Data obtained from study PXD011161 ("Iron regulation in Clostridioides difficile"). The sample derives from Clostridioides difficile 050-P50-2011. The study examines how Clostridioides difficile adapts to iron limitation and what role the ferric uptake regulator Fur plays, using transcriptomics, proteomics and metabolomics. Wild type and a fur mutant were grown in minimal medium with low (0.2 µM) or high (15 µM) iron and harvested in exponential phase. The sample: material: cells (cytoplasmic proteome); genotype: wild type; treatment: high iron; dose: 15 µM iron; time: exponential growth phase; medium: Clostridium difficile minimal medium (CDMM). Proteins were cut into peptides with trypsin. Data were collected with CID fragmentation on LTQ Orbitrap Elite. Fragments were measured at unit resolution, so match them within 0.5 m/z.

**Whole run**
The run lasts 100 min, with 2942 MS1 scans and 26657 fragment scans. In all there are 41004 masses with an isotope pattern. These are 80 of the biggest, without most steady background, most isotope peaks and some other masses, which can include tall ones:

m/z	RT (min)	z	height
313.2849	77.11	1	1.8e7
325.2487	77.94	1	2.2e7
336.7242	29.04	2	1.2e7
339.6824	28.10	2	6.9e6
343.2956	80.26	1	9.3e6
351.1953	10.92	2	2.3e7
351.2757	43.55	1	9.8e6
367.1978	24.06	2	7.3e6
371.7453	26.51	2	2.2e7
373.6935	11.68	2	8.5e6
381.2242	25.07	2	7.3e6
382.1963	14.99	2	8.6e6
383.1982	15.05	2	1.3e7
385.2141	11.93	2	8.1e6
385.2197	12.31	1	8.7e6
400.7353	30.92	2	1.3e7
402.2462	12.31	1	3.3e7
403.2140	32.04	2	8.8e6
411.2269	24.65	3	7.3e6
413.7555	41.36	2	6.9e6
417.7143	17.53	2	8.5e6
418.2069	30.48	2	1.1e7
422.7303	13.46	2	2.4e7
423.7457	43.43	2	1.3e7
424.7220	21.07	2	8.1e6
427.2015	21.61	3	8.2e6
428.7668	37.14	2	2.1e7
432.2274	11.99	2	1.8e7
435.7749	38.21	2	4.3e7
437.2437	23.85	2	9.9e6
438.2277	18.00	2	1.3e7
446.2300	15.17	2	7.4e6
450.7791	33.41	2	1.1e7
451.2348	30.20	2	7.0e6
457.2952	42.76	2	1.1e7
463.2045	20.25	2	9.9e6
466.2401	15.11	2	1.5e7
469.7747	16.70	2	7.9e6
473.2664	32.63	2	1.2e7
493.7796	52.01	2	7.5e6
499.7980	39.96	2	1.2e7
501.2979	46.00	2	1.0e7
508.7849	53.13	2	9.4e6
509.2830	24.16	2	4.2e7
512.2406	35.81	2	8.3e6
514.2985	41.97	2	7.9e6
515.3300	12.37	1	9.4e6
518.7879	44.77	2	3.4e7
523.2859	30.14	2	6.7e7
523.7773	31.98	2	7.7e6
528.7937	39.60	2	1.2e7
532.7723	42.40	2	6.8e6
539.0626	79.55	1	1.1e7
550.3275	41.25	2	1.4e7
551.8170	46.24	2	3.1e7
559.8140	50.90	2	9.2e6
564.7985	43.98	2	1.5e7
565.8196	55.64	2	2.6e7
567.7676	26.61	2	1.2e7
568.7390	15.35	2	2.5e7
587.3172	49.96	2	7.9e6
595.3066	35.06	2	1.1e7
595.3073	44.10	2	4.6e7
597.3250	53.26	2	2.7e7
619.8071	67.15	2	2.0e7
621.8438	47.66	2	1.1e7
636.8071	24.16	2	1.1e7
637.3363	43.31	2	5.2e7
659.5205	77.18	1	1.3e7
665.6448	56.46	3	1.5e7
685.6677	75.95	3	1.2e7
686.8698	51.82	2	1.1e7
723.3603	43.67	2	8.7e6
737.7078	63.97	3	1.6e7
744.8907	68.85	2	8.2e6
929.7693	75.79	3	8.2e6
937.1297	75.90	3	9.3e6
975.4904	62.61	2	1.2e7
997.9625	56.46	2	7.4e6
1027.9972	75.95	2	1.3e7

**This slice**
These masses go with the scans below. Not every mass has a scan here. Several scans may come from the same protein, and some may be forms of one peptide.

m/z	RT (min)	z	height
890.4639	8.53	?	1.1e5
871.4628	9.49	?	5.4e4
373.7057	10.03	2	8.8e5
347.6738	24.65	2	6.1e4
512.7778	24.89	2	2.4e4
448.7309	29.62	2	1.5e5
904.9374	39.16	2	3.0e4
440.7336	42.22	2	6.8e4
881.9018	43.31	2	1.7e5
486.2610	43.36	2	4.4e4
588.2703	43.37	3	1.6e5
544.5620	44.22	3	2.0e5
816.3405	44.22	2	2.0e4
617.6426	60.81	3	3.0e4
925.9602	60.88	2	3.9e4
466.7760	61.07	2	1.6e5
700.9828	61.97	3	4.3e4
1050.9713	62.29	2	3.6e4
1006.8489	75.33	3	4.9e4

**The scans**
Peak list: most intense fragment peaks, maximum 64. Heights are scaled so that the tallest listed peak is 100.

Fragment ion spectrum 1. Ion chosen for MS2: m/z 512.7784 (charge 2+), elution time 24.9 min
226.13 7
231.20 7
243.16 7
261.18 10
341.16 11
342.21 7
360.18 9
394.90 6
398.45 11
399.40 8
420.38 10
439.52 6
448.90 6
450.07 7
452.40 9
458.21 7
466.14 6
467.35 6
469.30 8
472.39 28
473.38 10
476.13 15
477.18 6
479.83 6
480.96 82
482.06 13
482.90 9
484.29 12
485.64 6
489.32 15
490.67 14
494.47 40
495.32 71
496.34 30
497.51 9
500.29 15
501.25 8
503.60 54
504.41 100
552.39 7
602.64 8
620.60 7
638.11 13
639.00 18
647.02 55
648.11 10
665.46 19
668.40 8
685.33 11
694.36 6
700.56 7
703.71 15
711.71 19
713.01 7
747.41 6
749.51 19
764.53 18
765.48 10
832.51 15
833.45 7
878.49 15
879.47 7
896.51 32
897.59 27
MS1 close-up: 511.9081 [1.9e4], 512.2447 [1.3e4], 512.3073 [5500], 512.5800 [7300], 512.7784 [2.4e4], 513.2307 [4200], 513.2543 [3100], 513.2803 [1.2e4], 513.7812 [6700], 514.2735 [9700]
Identified fragments:
* 261.18 = y(2) +NK
* 360.18 = y(3) +V
* 473.38 = y(4) +I
* 749.51 = y(6) +M[+15.9949]E
* 896.51 = y(7) +F
* 448.90 = y(7)^2
* 552.39 = b(4)
* 665.46 = b(5) +I
* 764.53 = b(6) +V
* 878.49 = b(7) +N
* 243.16 = y(2)-H2O
* 747.41 = b(6)-NH3
* 503.60 = prec-H2O^2
* 765.48 = b(6) M+1
Top hit: KFM[+15.9949]EIVNK
Probability correct: 0.99

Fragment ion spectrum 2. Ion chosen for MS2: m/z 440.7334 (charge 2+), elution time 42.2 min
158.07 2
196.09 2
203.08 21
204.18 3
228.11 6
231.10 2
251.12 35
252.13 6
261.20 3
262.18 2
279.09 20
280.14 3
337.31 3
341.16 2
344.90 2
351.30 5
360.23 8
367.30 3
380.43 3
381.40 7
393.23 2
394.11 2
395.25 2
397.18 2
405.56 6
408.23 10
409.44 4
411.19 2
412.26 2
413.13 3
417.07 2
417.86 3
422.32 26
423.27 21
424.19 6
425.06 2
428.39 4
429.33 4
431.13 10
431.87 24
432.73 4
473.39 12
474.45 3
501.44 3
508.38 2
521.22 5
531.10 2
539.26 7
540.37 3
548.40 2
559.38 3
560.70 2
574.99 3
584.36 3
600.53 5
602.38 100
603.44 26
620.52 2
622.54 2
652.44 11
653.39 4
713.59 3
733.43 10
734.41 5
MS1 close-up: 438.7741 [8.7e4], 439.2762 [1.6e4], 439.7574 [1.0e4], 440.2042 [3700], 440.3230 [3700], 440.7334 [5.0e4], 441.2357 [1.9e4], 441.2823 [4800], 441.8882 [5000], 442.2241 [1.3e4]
Against scan 1, the neutral mass is about 144.09 Da lighter. Recurring here: that scan's y(3) and y(4). Moved by the same mass: that scan's b(4) to 408.23 (b(3) here), b(5) to 521.22 (b(4) here), b(7) to 734.41 (b(6) here).
Identified fragments:
* 360.23 = y(3) +VNK
* 473.39 = y(4) +I
* 602.38 = y(5) +E
* 733.43 = y(6) +M
* 279.09 = b(2) +FM
* 408.23 = b(3) +E
* 521.22 = b(4) +I
* 734.41 = b(6) +VN
* 584.36 = y(5)-H2O
* 251.12 = a(2)
* 431.87 = prec-H2O^2
* 474.45 = y(4) M+1
* 603.44 = y(5) M+1
Top hit: FMEIVNK
Probability correct: 0.99

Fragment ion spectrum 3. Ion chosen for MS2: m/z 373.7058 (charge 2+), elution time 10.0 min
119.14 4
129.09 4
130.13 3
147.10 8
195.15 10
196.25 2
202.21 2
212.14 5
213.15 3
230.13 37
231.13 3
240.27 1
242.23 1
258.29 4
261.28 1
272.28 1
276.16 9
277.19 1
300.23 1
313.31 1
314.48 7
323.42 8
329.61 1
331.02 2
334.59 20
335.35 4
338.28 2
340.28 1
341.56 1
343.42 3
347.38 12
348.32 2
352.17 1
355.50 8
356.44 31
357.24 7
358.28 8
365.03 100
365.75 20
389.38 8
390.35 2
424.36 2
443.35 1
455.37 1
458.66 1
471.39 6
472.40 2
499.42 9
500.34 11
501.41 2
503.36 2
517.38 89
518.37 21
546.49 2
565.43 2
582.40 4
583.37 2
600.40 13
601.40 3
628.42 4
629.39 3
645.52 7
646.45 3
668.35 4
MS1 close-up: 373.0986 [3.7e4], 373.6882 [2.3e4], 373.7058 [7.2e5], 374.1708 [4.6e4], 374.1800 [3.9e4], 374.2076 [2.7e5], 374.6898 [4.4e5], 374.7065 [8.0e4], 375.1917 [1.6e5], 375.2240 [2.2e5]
Identified fragments:
* 147.10 = y(1) +K
* 276.16 = y(2) +E
* 389.38 = y(3) +I
* 517.38 = y(4) +Q
* 230.13 = b(3) +GAT
* 358.28 = b(4) +Q
* 471.39 = b(5) +I
* 600.40 = b(6) +E
* 258.29 = y(2)-H2O
* 499.42 = y(4)-H2O
* 500.34 = y(4)-NH3
* 212.14 = b(3)-H2O
* 582.40 = b(6)-H2O
* 365.03 = prec-H2O^2
* 390.35 = y(3) M+1
* 472.40 = b(5) M+1
* 501.41 = y(4)-NH3 M+1
* 518.37 = y(4) M+1
Top hit: GATQIEK
Probability correct: 0.70
Close rivals: ASAGAIEK (0.25)

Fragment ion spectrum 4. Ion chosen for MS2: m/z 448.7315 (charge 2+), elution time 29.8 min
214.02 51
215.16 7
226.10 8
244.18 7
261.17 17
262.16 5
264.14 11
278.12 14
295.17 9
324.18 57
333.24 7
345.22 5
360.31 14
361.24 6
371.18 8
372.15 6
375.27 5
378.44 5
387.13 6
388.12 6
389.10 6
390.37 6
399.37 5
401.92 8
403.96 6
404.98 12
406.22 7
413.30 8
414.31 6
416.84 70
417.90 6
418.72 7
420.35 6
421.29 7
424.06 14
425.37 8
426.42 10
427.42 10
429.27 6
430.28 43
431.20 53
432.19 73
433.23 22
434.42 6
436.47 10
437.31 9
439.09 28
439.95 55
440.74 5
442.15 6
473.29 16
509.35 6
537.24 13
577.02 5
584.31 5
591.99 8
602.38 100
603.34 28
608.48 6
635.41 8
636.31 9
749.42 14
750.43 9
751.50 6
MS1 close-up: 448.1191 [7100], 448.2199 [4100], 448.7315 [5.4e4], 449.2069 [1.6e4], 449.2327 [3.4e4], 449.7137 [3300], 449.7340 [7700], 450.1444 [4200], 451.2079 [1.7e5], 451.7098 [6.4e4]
Against scan 2, this peptide measures about 16.00 Da heavier. The peaks in common include scan 2's y(3), y(4) and y(5). Shifted by that mass: scan 2's b(2) to 295.17, b(3) to 424.06, b(4) to 537.24, y(6) to 749.42.
Identified fragments:
* 261.17 = y(2) +NK
* 360.31 = y(3) +V
* 473.29 = y(4) +I
* 602.38 = y(5) +E
* 749.42 = y(6) +M[+15.9949]
* 295.17 = b(2) +FM[+15.9949]
* 424.06 = b(3) +E
* 537.24 = b(4) +I
* 636.31 = b(5) +V
* 244.18 = y(2)-NH3
* 584.31 = y(5)-H2O
* 278.12 = b(2)-NH3
* 439.95 = prec-H2O^2
* 603.34 = y(5) M+1
Top hit: FM[+15.9949]EIVNK
Probability correct: 0.99

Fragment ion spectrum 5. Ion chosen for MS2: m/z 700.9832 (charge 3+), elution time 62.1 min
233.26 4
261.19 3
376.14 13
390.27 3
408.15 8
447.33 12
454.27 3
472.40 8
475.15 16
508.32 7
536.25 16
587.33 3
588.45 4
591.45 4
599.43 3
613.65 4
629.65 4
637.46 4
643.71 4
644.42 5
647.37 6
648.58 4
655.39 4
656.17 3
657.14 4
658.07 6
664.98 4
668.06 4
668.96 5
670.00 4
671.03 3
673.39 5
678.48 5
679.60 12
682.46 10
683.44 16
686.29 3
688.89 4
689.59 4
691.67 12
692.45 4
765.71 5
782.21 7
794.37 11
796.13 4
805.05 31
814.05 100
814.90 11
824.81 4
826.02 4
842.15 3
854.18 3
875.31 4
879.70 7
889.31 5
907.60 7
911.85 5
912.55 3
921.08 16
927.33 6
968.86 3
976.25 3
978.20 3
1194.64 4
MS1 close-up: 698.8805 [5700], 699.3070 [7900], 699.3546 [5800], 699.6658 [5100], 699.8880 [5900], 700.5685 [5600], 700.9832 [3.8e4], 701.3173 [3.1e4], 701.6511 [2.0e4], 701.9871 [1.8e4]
Identified fragments:
* 647.37 = y(5)
* 794.37 = y(6) +M[+15.9949]
* 907.60 = y(7) +I
* 454.27 = y(7)^2
* 814.05 = y(14)^2
* 921.08 = y(16)^2 +DV
* 261.19 = b(2) +FI
* 376.14 = b(3) +D
* 475.15 = b(4) +V
* 673.39 = b(6) +PT
* 1194.64 = b(11)
* 805.05 = y(14)-H2O^2
* 655.39 = b(6)-H2O
* 233.26 = a(2)
* 447.33 = a(4)
Top hit: FIDVPTDSDGM[+15.9949]IM[+15.9949]EELEK
Probability correct: 0.99

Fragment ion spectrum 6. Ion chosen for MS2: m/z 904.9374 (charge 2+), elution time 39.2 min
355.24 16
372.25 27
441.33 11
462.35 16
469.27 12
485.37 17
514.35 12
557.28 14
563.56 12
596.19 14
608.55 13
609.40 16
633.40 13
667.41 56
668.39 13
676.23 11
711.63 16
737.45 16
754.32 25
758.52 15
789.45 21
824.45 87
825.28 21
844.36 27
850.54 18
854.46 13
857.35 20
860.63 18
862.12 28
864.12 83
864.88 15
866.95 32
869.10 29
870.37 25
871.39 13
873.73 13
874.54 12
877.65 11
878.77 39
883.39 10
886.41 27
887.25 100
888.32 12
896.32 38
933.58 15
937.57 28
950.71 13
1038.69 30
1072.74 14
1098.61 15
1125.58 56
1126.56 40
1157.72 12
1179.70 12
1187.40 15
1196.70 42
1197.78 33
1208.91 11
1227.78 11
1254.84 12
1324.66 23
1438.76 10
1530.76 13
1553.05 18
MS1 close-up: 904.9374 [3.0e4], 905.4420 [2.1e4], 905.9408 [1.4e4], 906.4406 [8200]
Identified fragments:
* 462.35 = y(4)
* 609.40 = y(5) +M[+15.9949]
* 737.45 = y(6) +Q
* 824.45 = y(7) +S
* 937.57 = y(8) +I
* 469.27 = y(8)^2
* 1038.69 = y(9) +T
* 1125.58 = y(10) +S
* 563.56 = y(10)^2
* 1196.70 = y(11) +A
* 1324.66 = y(12) +Q
* 372.25 = b(4)
* 485.37 = b(5) +L
* 1072.74 = b(11)
* 1179.70 = y(11)-NH3
* 355.24 = b(4)-NH3
* 667.41 = b(7)-NH3
* 854.46 = b(9)-H2O
* 896.32 = prec-H2O^2
* 668.39 = b(7)-NH3 M+1
* 825.28 = y(7) M+1
* 1126.56 = y(10) M+1
* 1197.78 = y(11) M+1
Top hit: QGADLQASTISQM[+15.9949]EVSK
Probability correct: 0.99

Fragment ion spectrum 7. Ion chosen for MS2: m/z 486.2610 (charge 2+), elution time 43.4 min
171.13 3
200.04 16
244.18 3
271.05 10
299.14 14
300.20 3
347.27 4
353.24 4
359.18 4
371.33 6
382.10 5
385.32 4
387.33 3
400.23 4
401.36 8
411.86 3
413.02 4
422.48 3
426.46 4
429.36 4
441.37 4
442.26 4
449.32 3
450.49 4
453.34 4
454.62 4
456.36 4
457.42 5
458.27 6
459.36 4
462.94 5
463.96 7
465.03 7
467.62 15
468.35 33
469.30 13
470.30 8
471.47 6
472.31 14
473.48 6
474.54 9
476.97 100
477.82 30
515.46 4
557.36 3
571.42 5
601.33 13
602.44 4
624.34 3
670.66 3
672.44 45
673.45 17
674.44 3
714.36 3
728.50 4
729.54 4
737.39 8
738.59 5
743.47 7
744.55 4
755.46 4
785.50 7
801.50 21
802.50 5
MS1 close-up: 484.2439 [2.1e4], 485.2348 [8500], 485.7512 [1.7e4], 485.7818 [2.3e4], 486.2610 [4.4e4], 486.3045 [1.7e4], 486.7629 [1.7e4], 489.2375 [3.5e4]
Identified fragments:
* 714.36 = y(6)
* 801.50 = y(7) +S
* 171.13 = b(2) +GI
* 468.35 = b(5)-H2O
* 601.33 = y(5) or b(6)
* 476.97 = prec-H2O^2
* 802.50 = y(7) M+1
Top hit: GISIDDPVR
Probability correct: 0.95

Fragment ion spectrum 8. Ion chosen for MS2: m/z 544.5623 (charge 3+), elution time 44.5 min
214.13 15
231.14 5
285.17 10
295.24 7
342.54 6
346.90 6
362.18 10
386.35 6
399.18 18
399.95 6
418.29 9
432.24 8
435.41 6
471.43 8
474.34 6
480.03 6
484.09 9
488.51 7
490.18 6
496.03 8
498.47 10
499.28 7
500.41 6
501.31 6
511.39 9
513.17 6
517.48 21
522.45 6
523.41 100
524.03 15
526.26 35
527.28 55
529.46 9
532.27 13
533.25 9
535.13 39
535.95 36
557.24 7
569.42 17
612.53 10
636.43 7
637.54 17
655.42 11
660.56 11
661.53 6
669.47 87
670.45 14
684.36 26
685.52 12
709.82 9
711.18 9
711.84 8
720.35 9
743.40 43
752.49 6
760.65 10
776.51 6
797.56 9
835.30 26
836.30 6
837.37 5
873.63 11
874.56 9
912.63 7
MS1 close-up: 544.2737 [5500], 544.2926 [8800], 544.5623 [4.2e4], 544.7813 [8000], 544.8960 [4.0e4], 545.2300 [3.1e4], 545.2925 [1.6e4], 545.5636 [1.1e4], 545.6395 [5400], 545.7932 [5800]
Identified fragments:
* 498.47 = y(4)
* 569.42 = y(5) +A
* 285.17 = y(5)^2
* 684.36 = y(6) +D
* 797.56 = y(7) +L
* 399.18 = y(7)^2
* 912.63 = y(8) +D
* 669.47 = y(11)^2 +DM[+15.9949]Y
* 295.24 = b(2) +FM[+15.9949]
* 557.24 = b(4) +DM[+15.9949]
* 720.35 = b(5) +Y
* 835.30 = b(6) +D
* 418.29 = b(6)^2
* 532.27 = b(8)^2 +LD
* 636.43 = b(10)^2 +AH
* 523.41 = b(8)-H2O^2
* 685.52 = y(6) M+1
* 836.30 = b(6) M+1
Top hit: FM[+15.9949]DM[+15.9949]YDLDAHVDK
Probability correct: 0.99

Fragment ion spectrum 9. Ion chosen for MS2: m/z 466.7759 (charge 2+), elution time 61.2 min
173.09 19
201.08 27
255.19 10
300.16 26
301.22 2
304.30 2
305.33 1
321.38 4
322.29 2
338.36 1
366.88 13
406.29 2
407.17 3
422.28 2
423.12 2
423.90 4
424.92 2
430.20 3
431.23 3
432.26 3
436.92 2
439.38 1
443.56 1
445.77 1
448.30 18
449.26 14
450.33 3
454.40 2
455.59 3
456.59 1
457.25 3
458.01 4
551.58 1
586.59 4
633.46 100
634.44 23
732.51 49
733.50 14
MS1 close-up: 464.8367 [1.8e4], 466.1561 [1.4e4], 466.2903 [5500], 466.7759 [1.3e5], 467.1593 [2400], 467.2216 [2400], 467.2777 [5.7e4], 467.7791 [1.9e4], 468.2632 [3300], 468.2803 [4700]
Identified fragments: -
Top hit: not identified

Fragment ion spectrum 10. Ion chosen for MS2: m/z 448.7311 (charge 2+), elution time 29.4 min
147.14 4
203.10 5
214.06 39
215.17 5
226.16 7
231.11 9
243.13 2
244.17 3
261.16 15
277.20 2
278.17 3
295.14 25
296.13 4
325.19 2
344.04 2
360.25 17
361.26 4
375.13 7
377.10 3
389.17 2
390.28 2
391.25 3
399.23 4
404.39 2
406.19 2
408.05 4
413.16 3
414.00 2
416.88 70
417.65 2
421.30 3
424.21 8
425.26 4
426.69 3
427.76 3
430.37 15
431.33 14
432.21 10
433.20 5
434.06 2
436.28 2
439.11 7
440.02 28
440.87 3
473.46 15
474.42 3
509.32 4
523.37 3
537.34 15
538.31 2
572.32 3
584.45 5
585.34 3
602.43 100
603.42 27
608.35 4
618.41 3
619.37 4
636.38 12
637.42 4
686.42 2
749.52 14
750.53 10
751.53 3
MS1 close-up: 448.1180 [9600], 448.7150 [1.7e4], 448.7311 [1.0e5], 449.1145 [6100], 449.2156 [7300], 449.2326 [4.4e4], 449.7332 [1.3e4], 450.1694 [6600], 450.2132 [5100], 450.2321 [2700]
Same precursor as scan 4 and at about the same time. The peaks in common include that scan's b(3), b(4), b(5), y(2), y(3), y(4), y(5) and y(6).
Identified fragments:
* 147.14 = y(1) +K
* 261.16 = y(2) +N
* 360.25 = y(3) +V
* 473.46 = y(4) +I
* 602.43 = y(5) +E
* 749.52 = y(6) +M[+15.9949]
* 295.14 = b(2) +FM[+15.9949]
* 424.21 = b(3) +E
* 537.34 = b(4) +I
* 636.38 = b(5) +V
* 244.17 = y(2)-NH3
* 584.45 = y(5)-H2O
* 277.20 = b(2)-H2O
* 406.19 = b(3)-H2O
* 618.41 = b(5)-H2O
* 509.32 = a(4)
* 608.35 = a(5)
* 440.02 = prec-H2O^2
* 361.26 = y(3) M+1
* 474.42 = y(4) M+1
* 538.31 = b(4) M+1
* 603.42 = y(5) M+1
* 637.42 = b(5) M+1
Top hit: FM[+15.9949]EIVNK
Probability correct: 0.99

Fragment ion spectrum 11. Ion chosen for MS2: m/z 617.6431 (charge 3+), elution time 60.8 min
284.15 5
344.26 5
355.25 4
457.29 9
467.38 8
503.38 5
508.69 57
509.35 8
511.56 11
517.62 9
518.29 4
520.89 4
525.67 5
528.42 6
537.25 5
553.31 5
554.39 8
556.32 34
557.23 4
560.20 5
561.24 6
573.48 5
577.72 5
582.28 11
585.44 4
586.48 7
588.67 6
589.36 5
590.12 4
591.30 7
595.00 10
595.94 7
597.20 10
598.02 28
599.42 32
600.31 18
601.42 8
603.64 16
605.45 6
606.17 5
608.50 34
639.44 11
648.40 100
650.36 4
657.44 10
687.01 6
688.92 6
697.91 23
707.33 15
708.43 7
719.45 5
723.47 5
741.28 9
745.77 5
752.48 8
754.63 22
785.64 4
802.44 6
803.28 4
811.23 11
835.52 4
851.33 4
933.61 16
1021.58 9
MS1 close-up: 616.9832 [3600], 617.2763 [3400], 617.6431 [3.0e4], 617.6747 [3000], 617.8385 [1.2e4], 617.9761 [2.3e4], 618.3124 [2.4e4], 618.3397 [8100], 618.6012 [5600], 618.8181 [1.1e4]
Identified fragments:
* 537.25 = y(5)
* 650.36 = y(6) +L
* 707.33 = y(7) +G
* 835.52 = y(8) +Q
* 554.39 = y(11)^2 +GSQ
* 598.02 = y(12)^2 +S
* 648.40 = y(13)^2 +T
* 697.91 = y(14)^2 +V
* 754.63 = y(15)^2 +L
* 811.23 = y(16)^2 +I
* 344.26 = b(3) +DDI
* 457.29 = b(4) +L
* 556.32 = b(5) +V
* 657.44 = b(6) +T
* 508.69 = b(10)^2
* 639.44 = b(6)-H2O or y(13)-H2O^2
* 557.23 = b(5) M+1
* 708.43 = y(7) M+1
Top hit: DDILVTSGSQQGLDFAGK
Probability correct: 0.99

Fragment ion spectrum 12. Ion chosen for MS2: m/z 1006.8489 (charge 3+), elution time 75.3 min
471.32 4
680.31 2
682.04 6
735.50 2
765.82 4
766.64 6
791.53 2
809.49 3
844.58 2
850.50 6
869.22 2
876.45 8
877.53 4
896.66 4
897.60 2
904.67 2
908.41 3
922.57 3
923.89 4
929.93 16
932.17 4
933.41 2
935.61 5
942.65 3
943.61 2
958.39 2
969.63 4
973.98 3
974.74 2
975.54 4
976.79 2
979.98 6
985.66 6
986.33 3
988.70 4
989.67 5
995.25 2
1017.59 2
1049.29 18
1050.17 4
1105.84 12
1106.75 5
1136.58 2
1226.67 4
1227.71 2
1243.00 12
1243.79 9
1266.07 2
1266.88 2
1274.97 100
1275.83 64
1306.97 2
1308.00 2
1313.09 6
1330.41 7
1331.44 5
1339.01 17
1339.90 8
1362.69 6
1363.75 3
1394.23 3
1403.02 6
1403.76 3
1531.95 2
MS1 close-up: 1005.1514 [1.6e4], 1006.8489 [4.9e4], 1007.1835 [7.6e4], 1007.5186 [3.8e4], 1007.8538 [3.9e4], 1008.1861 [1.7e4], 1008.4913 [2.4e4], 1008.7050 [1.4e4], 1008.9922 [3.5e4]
Identified fragments:
* 680.31 = y(5)
* 876.45 = y(7) +PV
* 1136.58 = y(9) +LF
* 1362.69 = y(11) +PE
* 682.04 = y(11)^2
* 765.82 = y(13)^2 +PA
* 896.66 = y(16)^2 +GGM[+15.9949]
* 932.17 = y(17)^2 +A
* 1049.29 = y(19)^2 +SF
* 1105.84 = y(20)^2 +I
* 1274.97 = y(23)^2 +PQI
* 1339.01 = y(24)^2 +Q
* 471.32 = b(4)
* 809.49 = b(7) +PQI
* 922.57 = b(8) +I
* 791.53 = b(7)-H2O
* 929.93 = y(25)-NH3^3 or y(25)-H2O^3
Top hit: LTQQPQIISFAGGM[+15.9949]PAPELFPVEEM[+15.9949]KK
Probability correct: 0.99

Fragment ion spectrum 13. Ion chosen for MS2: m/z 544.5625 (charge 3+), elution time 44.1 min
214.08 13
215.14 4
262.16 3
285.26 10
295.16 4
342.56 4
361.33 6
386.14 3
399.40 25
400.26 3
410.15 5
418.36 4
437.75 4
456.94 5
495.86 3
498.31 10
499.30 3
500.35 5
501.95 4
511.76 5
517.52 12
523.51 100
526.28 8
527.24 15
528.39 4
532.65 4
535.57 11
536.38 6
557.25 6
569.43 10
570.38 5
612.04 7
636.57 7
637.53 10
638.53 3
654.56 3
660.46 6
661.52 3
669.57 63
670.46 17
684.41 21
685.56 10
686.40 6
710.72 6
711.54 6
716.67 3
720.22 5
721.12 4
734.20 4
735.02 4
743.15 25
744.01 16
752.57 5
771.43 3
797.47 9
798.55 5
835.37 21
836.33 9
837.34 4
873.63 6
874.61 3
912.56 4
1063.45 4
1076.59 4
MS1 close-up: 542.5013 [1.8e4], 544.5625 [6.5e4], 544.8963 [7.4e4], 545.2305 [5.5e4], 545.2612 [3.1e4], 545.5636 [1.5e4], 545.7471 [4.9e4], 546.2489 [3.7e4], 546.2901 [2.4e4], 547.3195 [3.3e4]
The same precursor as scan 8 and at about the same time. Shared peaks include scan 8's y(4), y(5), y(5)^2, y(6), y(7), y(7)^2, y(8) and y(11)^2.
Identified fragments:
* 262.16 = y(2) +DK
* 361.33 = y(3) +V
* 498.31 = y(4) +H
* 569.43 = y(5) +A
* 285.26 = y(5)^2
* 684.41 = y(6) +D
* 797.47 = y(7) +L
* 399.40 = y(7)^2
* 912.56 = y(8) +D
* 456.94 = y(8)^2
* 612.04 = y(10)^2 +M[+15.9949]Y
* 669.57 = y(11)^2 +D
* 743.15 = y(12)^2 +M[+15.9949]
* 295.16 = b(2) +FM[+15.9949]
* 410.15 = b(3) +D
* 557.25 = b(4) +M[+15.9949]
* 720.22 = b(5) +Y
* 835.37 = b(6) +D
* 1063.45 = b(8) +LD
* 523.51 = b(8)-H2O^2
* 499.30 = y(4) M+1
* 570.38 = y(5) M+1
* 685.56 = y(6) M+1
* 798.55 = y(7) M+1
* 836.33 = b(6) M+1
Top hit: FM[+15.9949]DM[+15.9949]YDLDAHVDK
Probability correct: 0.99

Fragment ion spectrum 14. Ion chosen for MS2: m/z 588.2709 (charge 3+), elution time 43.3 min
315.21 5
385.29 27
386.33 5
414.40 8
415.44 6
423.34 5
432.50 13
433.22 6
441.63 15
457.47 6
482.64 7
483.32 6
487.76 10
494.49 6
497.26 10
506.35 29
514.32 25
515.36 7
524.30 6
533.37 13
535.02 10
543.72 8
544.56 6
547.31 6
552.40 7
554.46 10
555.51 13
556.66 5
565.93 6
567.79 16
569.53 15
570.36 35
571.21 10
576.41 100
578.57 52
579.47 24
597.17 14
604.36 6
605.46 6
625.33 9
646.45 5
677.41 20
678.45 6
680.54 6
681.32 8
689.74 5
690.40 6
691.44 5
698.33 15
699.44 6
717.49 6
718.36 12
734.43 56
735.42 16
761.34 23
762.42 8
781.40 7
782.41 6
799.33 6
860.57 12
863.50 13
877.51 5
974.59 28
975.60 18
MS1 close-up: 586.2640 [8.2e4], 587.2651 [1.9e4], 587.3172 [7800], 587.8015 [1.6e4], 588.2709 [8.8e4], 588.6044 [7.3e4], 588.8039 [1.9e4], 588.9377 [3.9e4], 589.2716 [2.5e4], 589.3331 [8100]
Identified fragments:
* 385.29 = y(3) +PLR
* 514.32 = y(4) +E
* 677.41 = y(5) +Y
* 734.43 = y(6) +G
* 863.50 = y(7) +E
* 432.50 = y(7)^2
* 533.37 = y(9)^2 +TT
* 597.17 = b(5)
* 698.33 = b(6) +T
* 799.33 = b(7) +T
* 543.72 = b(10)^2 +TEG
* 625.33 = b(11)^2 +Y
* 781.40 = b(7)-H2O
* 506.35 = b(9)-H2O^2
* 386.33 = y(3) M+1
* 678.45 = y(5) M+1
* 699.44 = b(6) M+1
* 735.42 = y(6) M+1
Top hit: SAM[+15.9949]QYTTTEGYEPLR
Probability correct: 0.99

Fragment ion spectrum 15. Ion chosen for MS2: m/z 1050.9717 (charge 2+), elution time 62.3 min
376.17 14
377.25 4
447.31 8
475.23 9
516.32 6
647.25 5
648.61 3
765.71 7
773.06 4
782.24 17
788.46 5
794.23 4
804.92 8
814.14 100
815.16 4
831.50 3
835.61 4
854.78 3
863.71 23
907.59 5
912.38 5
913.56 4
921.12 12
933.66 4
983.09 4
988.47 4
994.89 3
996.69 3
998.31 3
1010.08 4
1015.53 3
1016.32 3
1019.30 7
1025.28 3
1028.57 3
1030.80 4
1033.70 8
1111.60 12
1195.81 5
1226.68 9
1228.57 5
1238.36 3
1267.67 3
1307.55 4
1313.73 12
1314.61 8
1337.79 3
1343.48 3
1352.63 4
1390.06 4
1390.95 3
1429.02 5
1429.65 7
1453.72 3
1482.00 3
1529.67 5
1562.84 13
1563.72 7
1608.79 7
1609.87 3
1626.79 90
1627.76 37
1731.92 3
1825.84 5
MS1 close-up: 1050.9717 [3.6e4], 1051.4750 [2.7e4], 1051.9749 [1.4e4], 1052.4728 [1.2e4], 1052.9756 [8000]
Same neutral mass as scan 5, in a different charge state and at about the same time. The peaks in common include that scan's b(3), b(4), y(5), y(7), y(14)^2 and y(16)^2.
Identified fragments:
* 647.25 = y(5)
* 907.59 = y(7) +IM[+15.9949]
* 1111.60 = y(9) +GM[+15.9949]
* 1226.68 = y(10) +D
* 1313.73 = y(11) +S
* 1529.67 = y(13) +TD
* 1626.79 = y(14) +P
* 814.14 = y(14)^2
* 863.71 = y(15)^2 +V
* 921.12 = y(16)^2 +D
* 376.17 = b(3) +FID
* 475.23 = b(4) +V
* 788.46 = b(7) +PTD
* 1307.55 = b(12)
* 1825.84 = b(16)
* 1608.79 = y(14)-H2O
* 447.31 = a(4)
* 377.25 = b(3) M+1
* 1314.61 = y(11) M+1
* 1627.76 = y(14) M+1
Top hit: FIDVPTDSDGM[+15.9949]IM[+15.9949]EELEK
Probability correct: 0.99

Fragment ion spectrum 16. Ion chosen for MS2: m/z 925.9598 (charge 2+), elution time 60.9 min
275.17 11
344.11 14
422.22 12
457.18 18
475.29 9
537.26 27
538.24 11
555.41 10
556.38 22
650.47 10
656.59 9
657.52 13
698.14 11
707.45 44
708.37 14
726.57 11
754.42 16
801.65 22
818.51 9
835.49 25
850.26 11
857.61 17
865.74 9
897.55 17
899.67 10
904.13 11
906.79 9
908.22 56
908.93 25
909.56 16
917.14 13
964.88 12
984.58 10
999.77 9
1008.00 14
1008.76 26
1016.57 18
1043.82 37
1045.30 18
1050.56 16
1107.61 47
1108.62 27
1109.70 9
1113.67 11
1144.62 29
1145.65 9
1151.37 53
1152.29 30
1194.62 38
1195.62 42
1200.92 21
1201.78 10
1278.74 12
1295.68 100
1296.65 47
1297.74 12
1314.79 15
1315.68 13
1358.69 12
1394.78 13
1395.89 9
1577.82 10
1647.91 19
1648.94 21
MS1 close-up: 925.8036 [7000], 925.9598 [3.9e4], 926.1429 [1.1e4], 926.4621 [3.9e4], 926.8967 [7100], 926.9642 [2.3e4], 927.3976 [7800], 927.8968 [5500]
Same neutral mass as scan 11, at another charge and at about the same time. Shared peaks include that scan's b(5), b(6), y(5), y(6), y(7), y(8), y(14)^2 and y(15)^2.
Identified fragments:
* 275.17 = y(3) +AGK
* 422.22 = y(4) +F
* 537.26 = y(5) +D
* 650.47 = y(6) +L
* 707.45 = y(7) +G
* 835.49 = y(8) +Q
* 1050.56 = y(10) +SQ
* 1107.61 = y(11) +G
* 1194.62 = y(12) +S
* 1295.68 = y(13) +T
* 1394.78 = y(14) +V
* 698.14 = y(14)^2
* 754.42 = y(15)^2 +L
* 344.11 = b(3) +DDI
* 457.18 = b(4) +L
* 556.38 = b(5) +V
* 657.52 = b(6) +T
* 1016.57 = b(10)
* 1144.62 = b(11) +Q
* 1314.79 = b(13) +GL
* 1647.91 = b(16) +DFA
* 818.51 = y(8)-NH3
* 917.14 = prec-H2O^2
* 538.24 = y(5) M+1
* 708.37 = y(7) M+1
* 1108.62 = y(11) M+1
* 1145.65 = b(11) M+1
* 1296.65 = y(13) M+1
* 1315.68 = b(13) M+1
* 1395.89 = y(14) M+1
* 1648.94 = b(16) M+1
Top hit: DDILVTSGSQQGLDFAGK
Probability correct: 0.99

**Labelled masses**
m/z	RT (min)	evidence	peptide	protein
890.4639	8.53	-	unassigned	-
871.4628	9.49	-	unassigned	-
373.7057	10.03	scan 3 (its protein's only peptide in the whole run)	GATQIEK (uncertain)	sphS, if the peptide is right (rests on one peptide)
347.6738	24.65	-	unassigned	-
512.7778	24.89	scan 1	KFM[+15.9949]EIVNK	lysN
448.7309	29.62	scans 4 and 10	FM[+15.9949]EIVNK	lysN
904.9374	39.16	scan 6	QGADLQASTISQM[+15.9949]EVSK	lysN
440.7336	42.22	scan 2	FMEIVNK	lysN
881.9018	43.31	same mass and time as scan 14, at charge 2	SAM[+15.9949]QYTTTEGYEPLR	lysN
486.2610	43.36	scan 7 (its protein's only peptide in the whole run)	GISIDDPVR	sigA1 (rests on one peptide)
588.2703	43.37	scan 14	SAM[+15.9949]QYTTTEGYEPLR	lysN
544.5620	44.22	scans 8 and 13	FM[+15.9949]DM[+15.9949]YDLDAHVDK	lysN
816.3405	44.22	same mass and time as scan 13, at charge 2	FM[+15.9949]DM[+15.9949]YDLDAHVDK	lysN
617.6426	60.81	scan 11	DDILVTSGSQQGLDFAGK	lysN
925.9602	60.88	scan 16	DDILVTSGSQQGLDFAGK	lysN
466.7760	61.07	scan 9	unassigned	-
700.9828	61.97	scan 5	FIDVPTDSDGM[+15.9949]IM[+15.9949]EELEK	lysN
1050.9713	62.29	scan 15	FIDVPTDSDGM[+15.9949]IM[+15.9949]EELEK	lysN
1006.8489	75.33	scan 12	LTQQPQIISFAGGM[+15.9949]PAPELFPVEEM[+15.9949]KK	lysN

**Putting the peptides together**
- Scans 1, 2, 4, 5, 6, 8, 10, 11, 12, 13, 14, 15 and 16: 8 peptides of 2-aminoadipate transaminase (lysN, A0A031WGG4). These scans cover residues 23-49, 61-75, 93-110, 140-157, 189-196 and 263-292 of its 398 residues.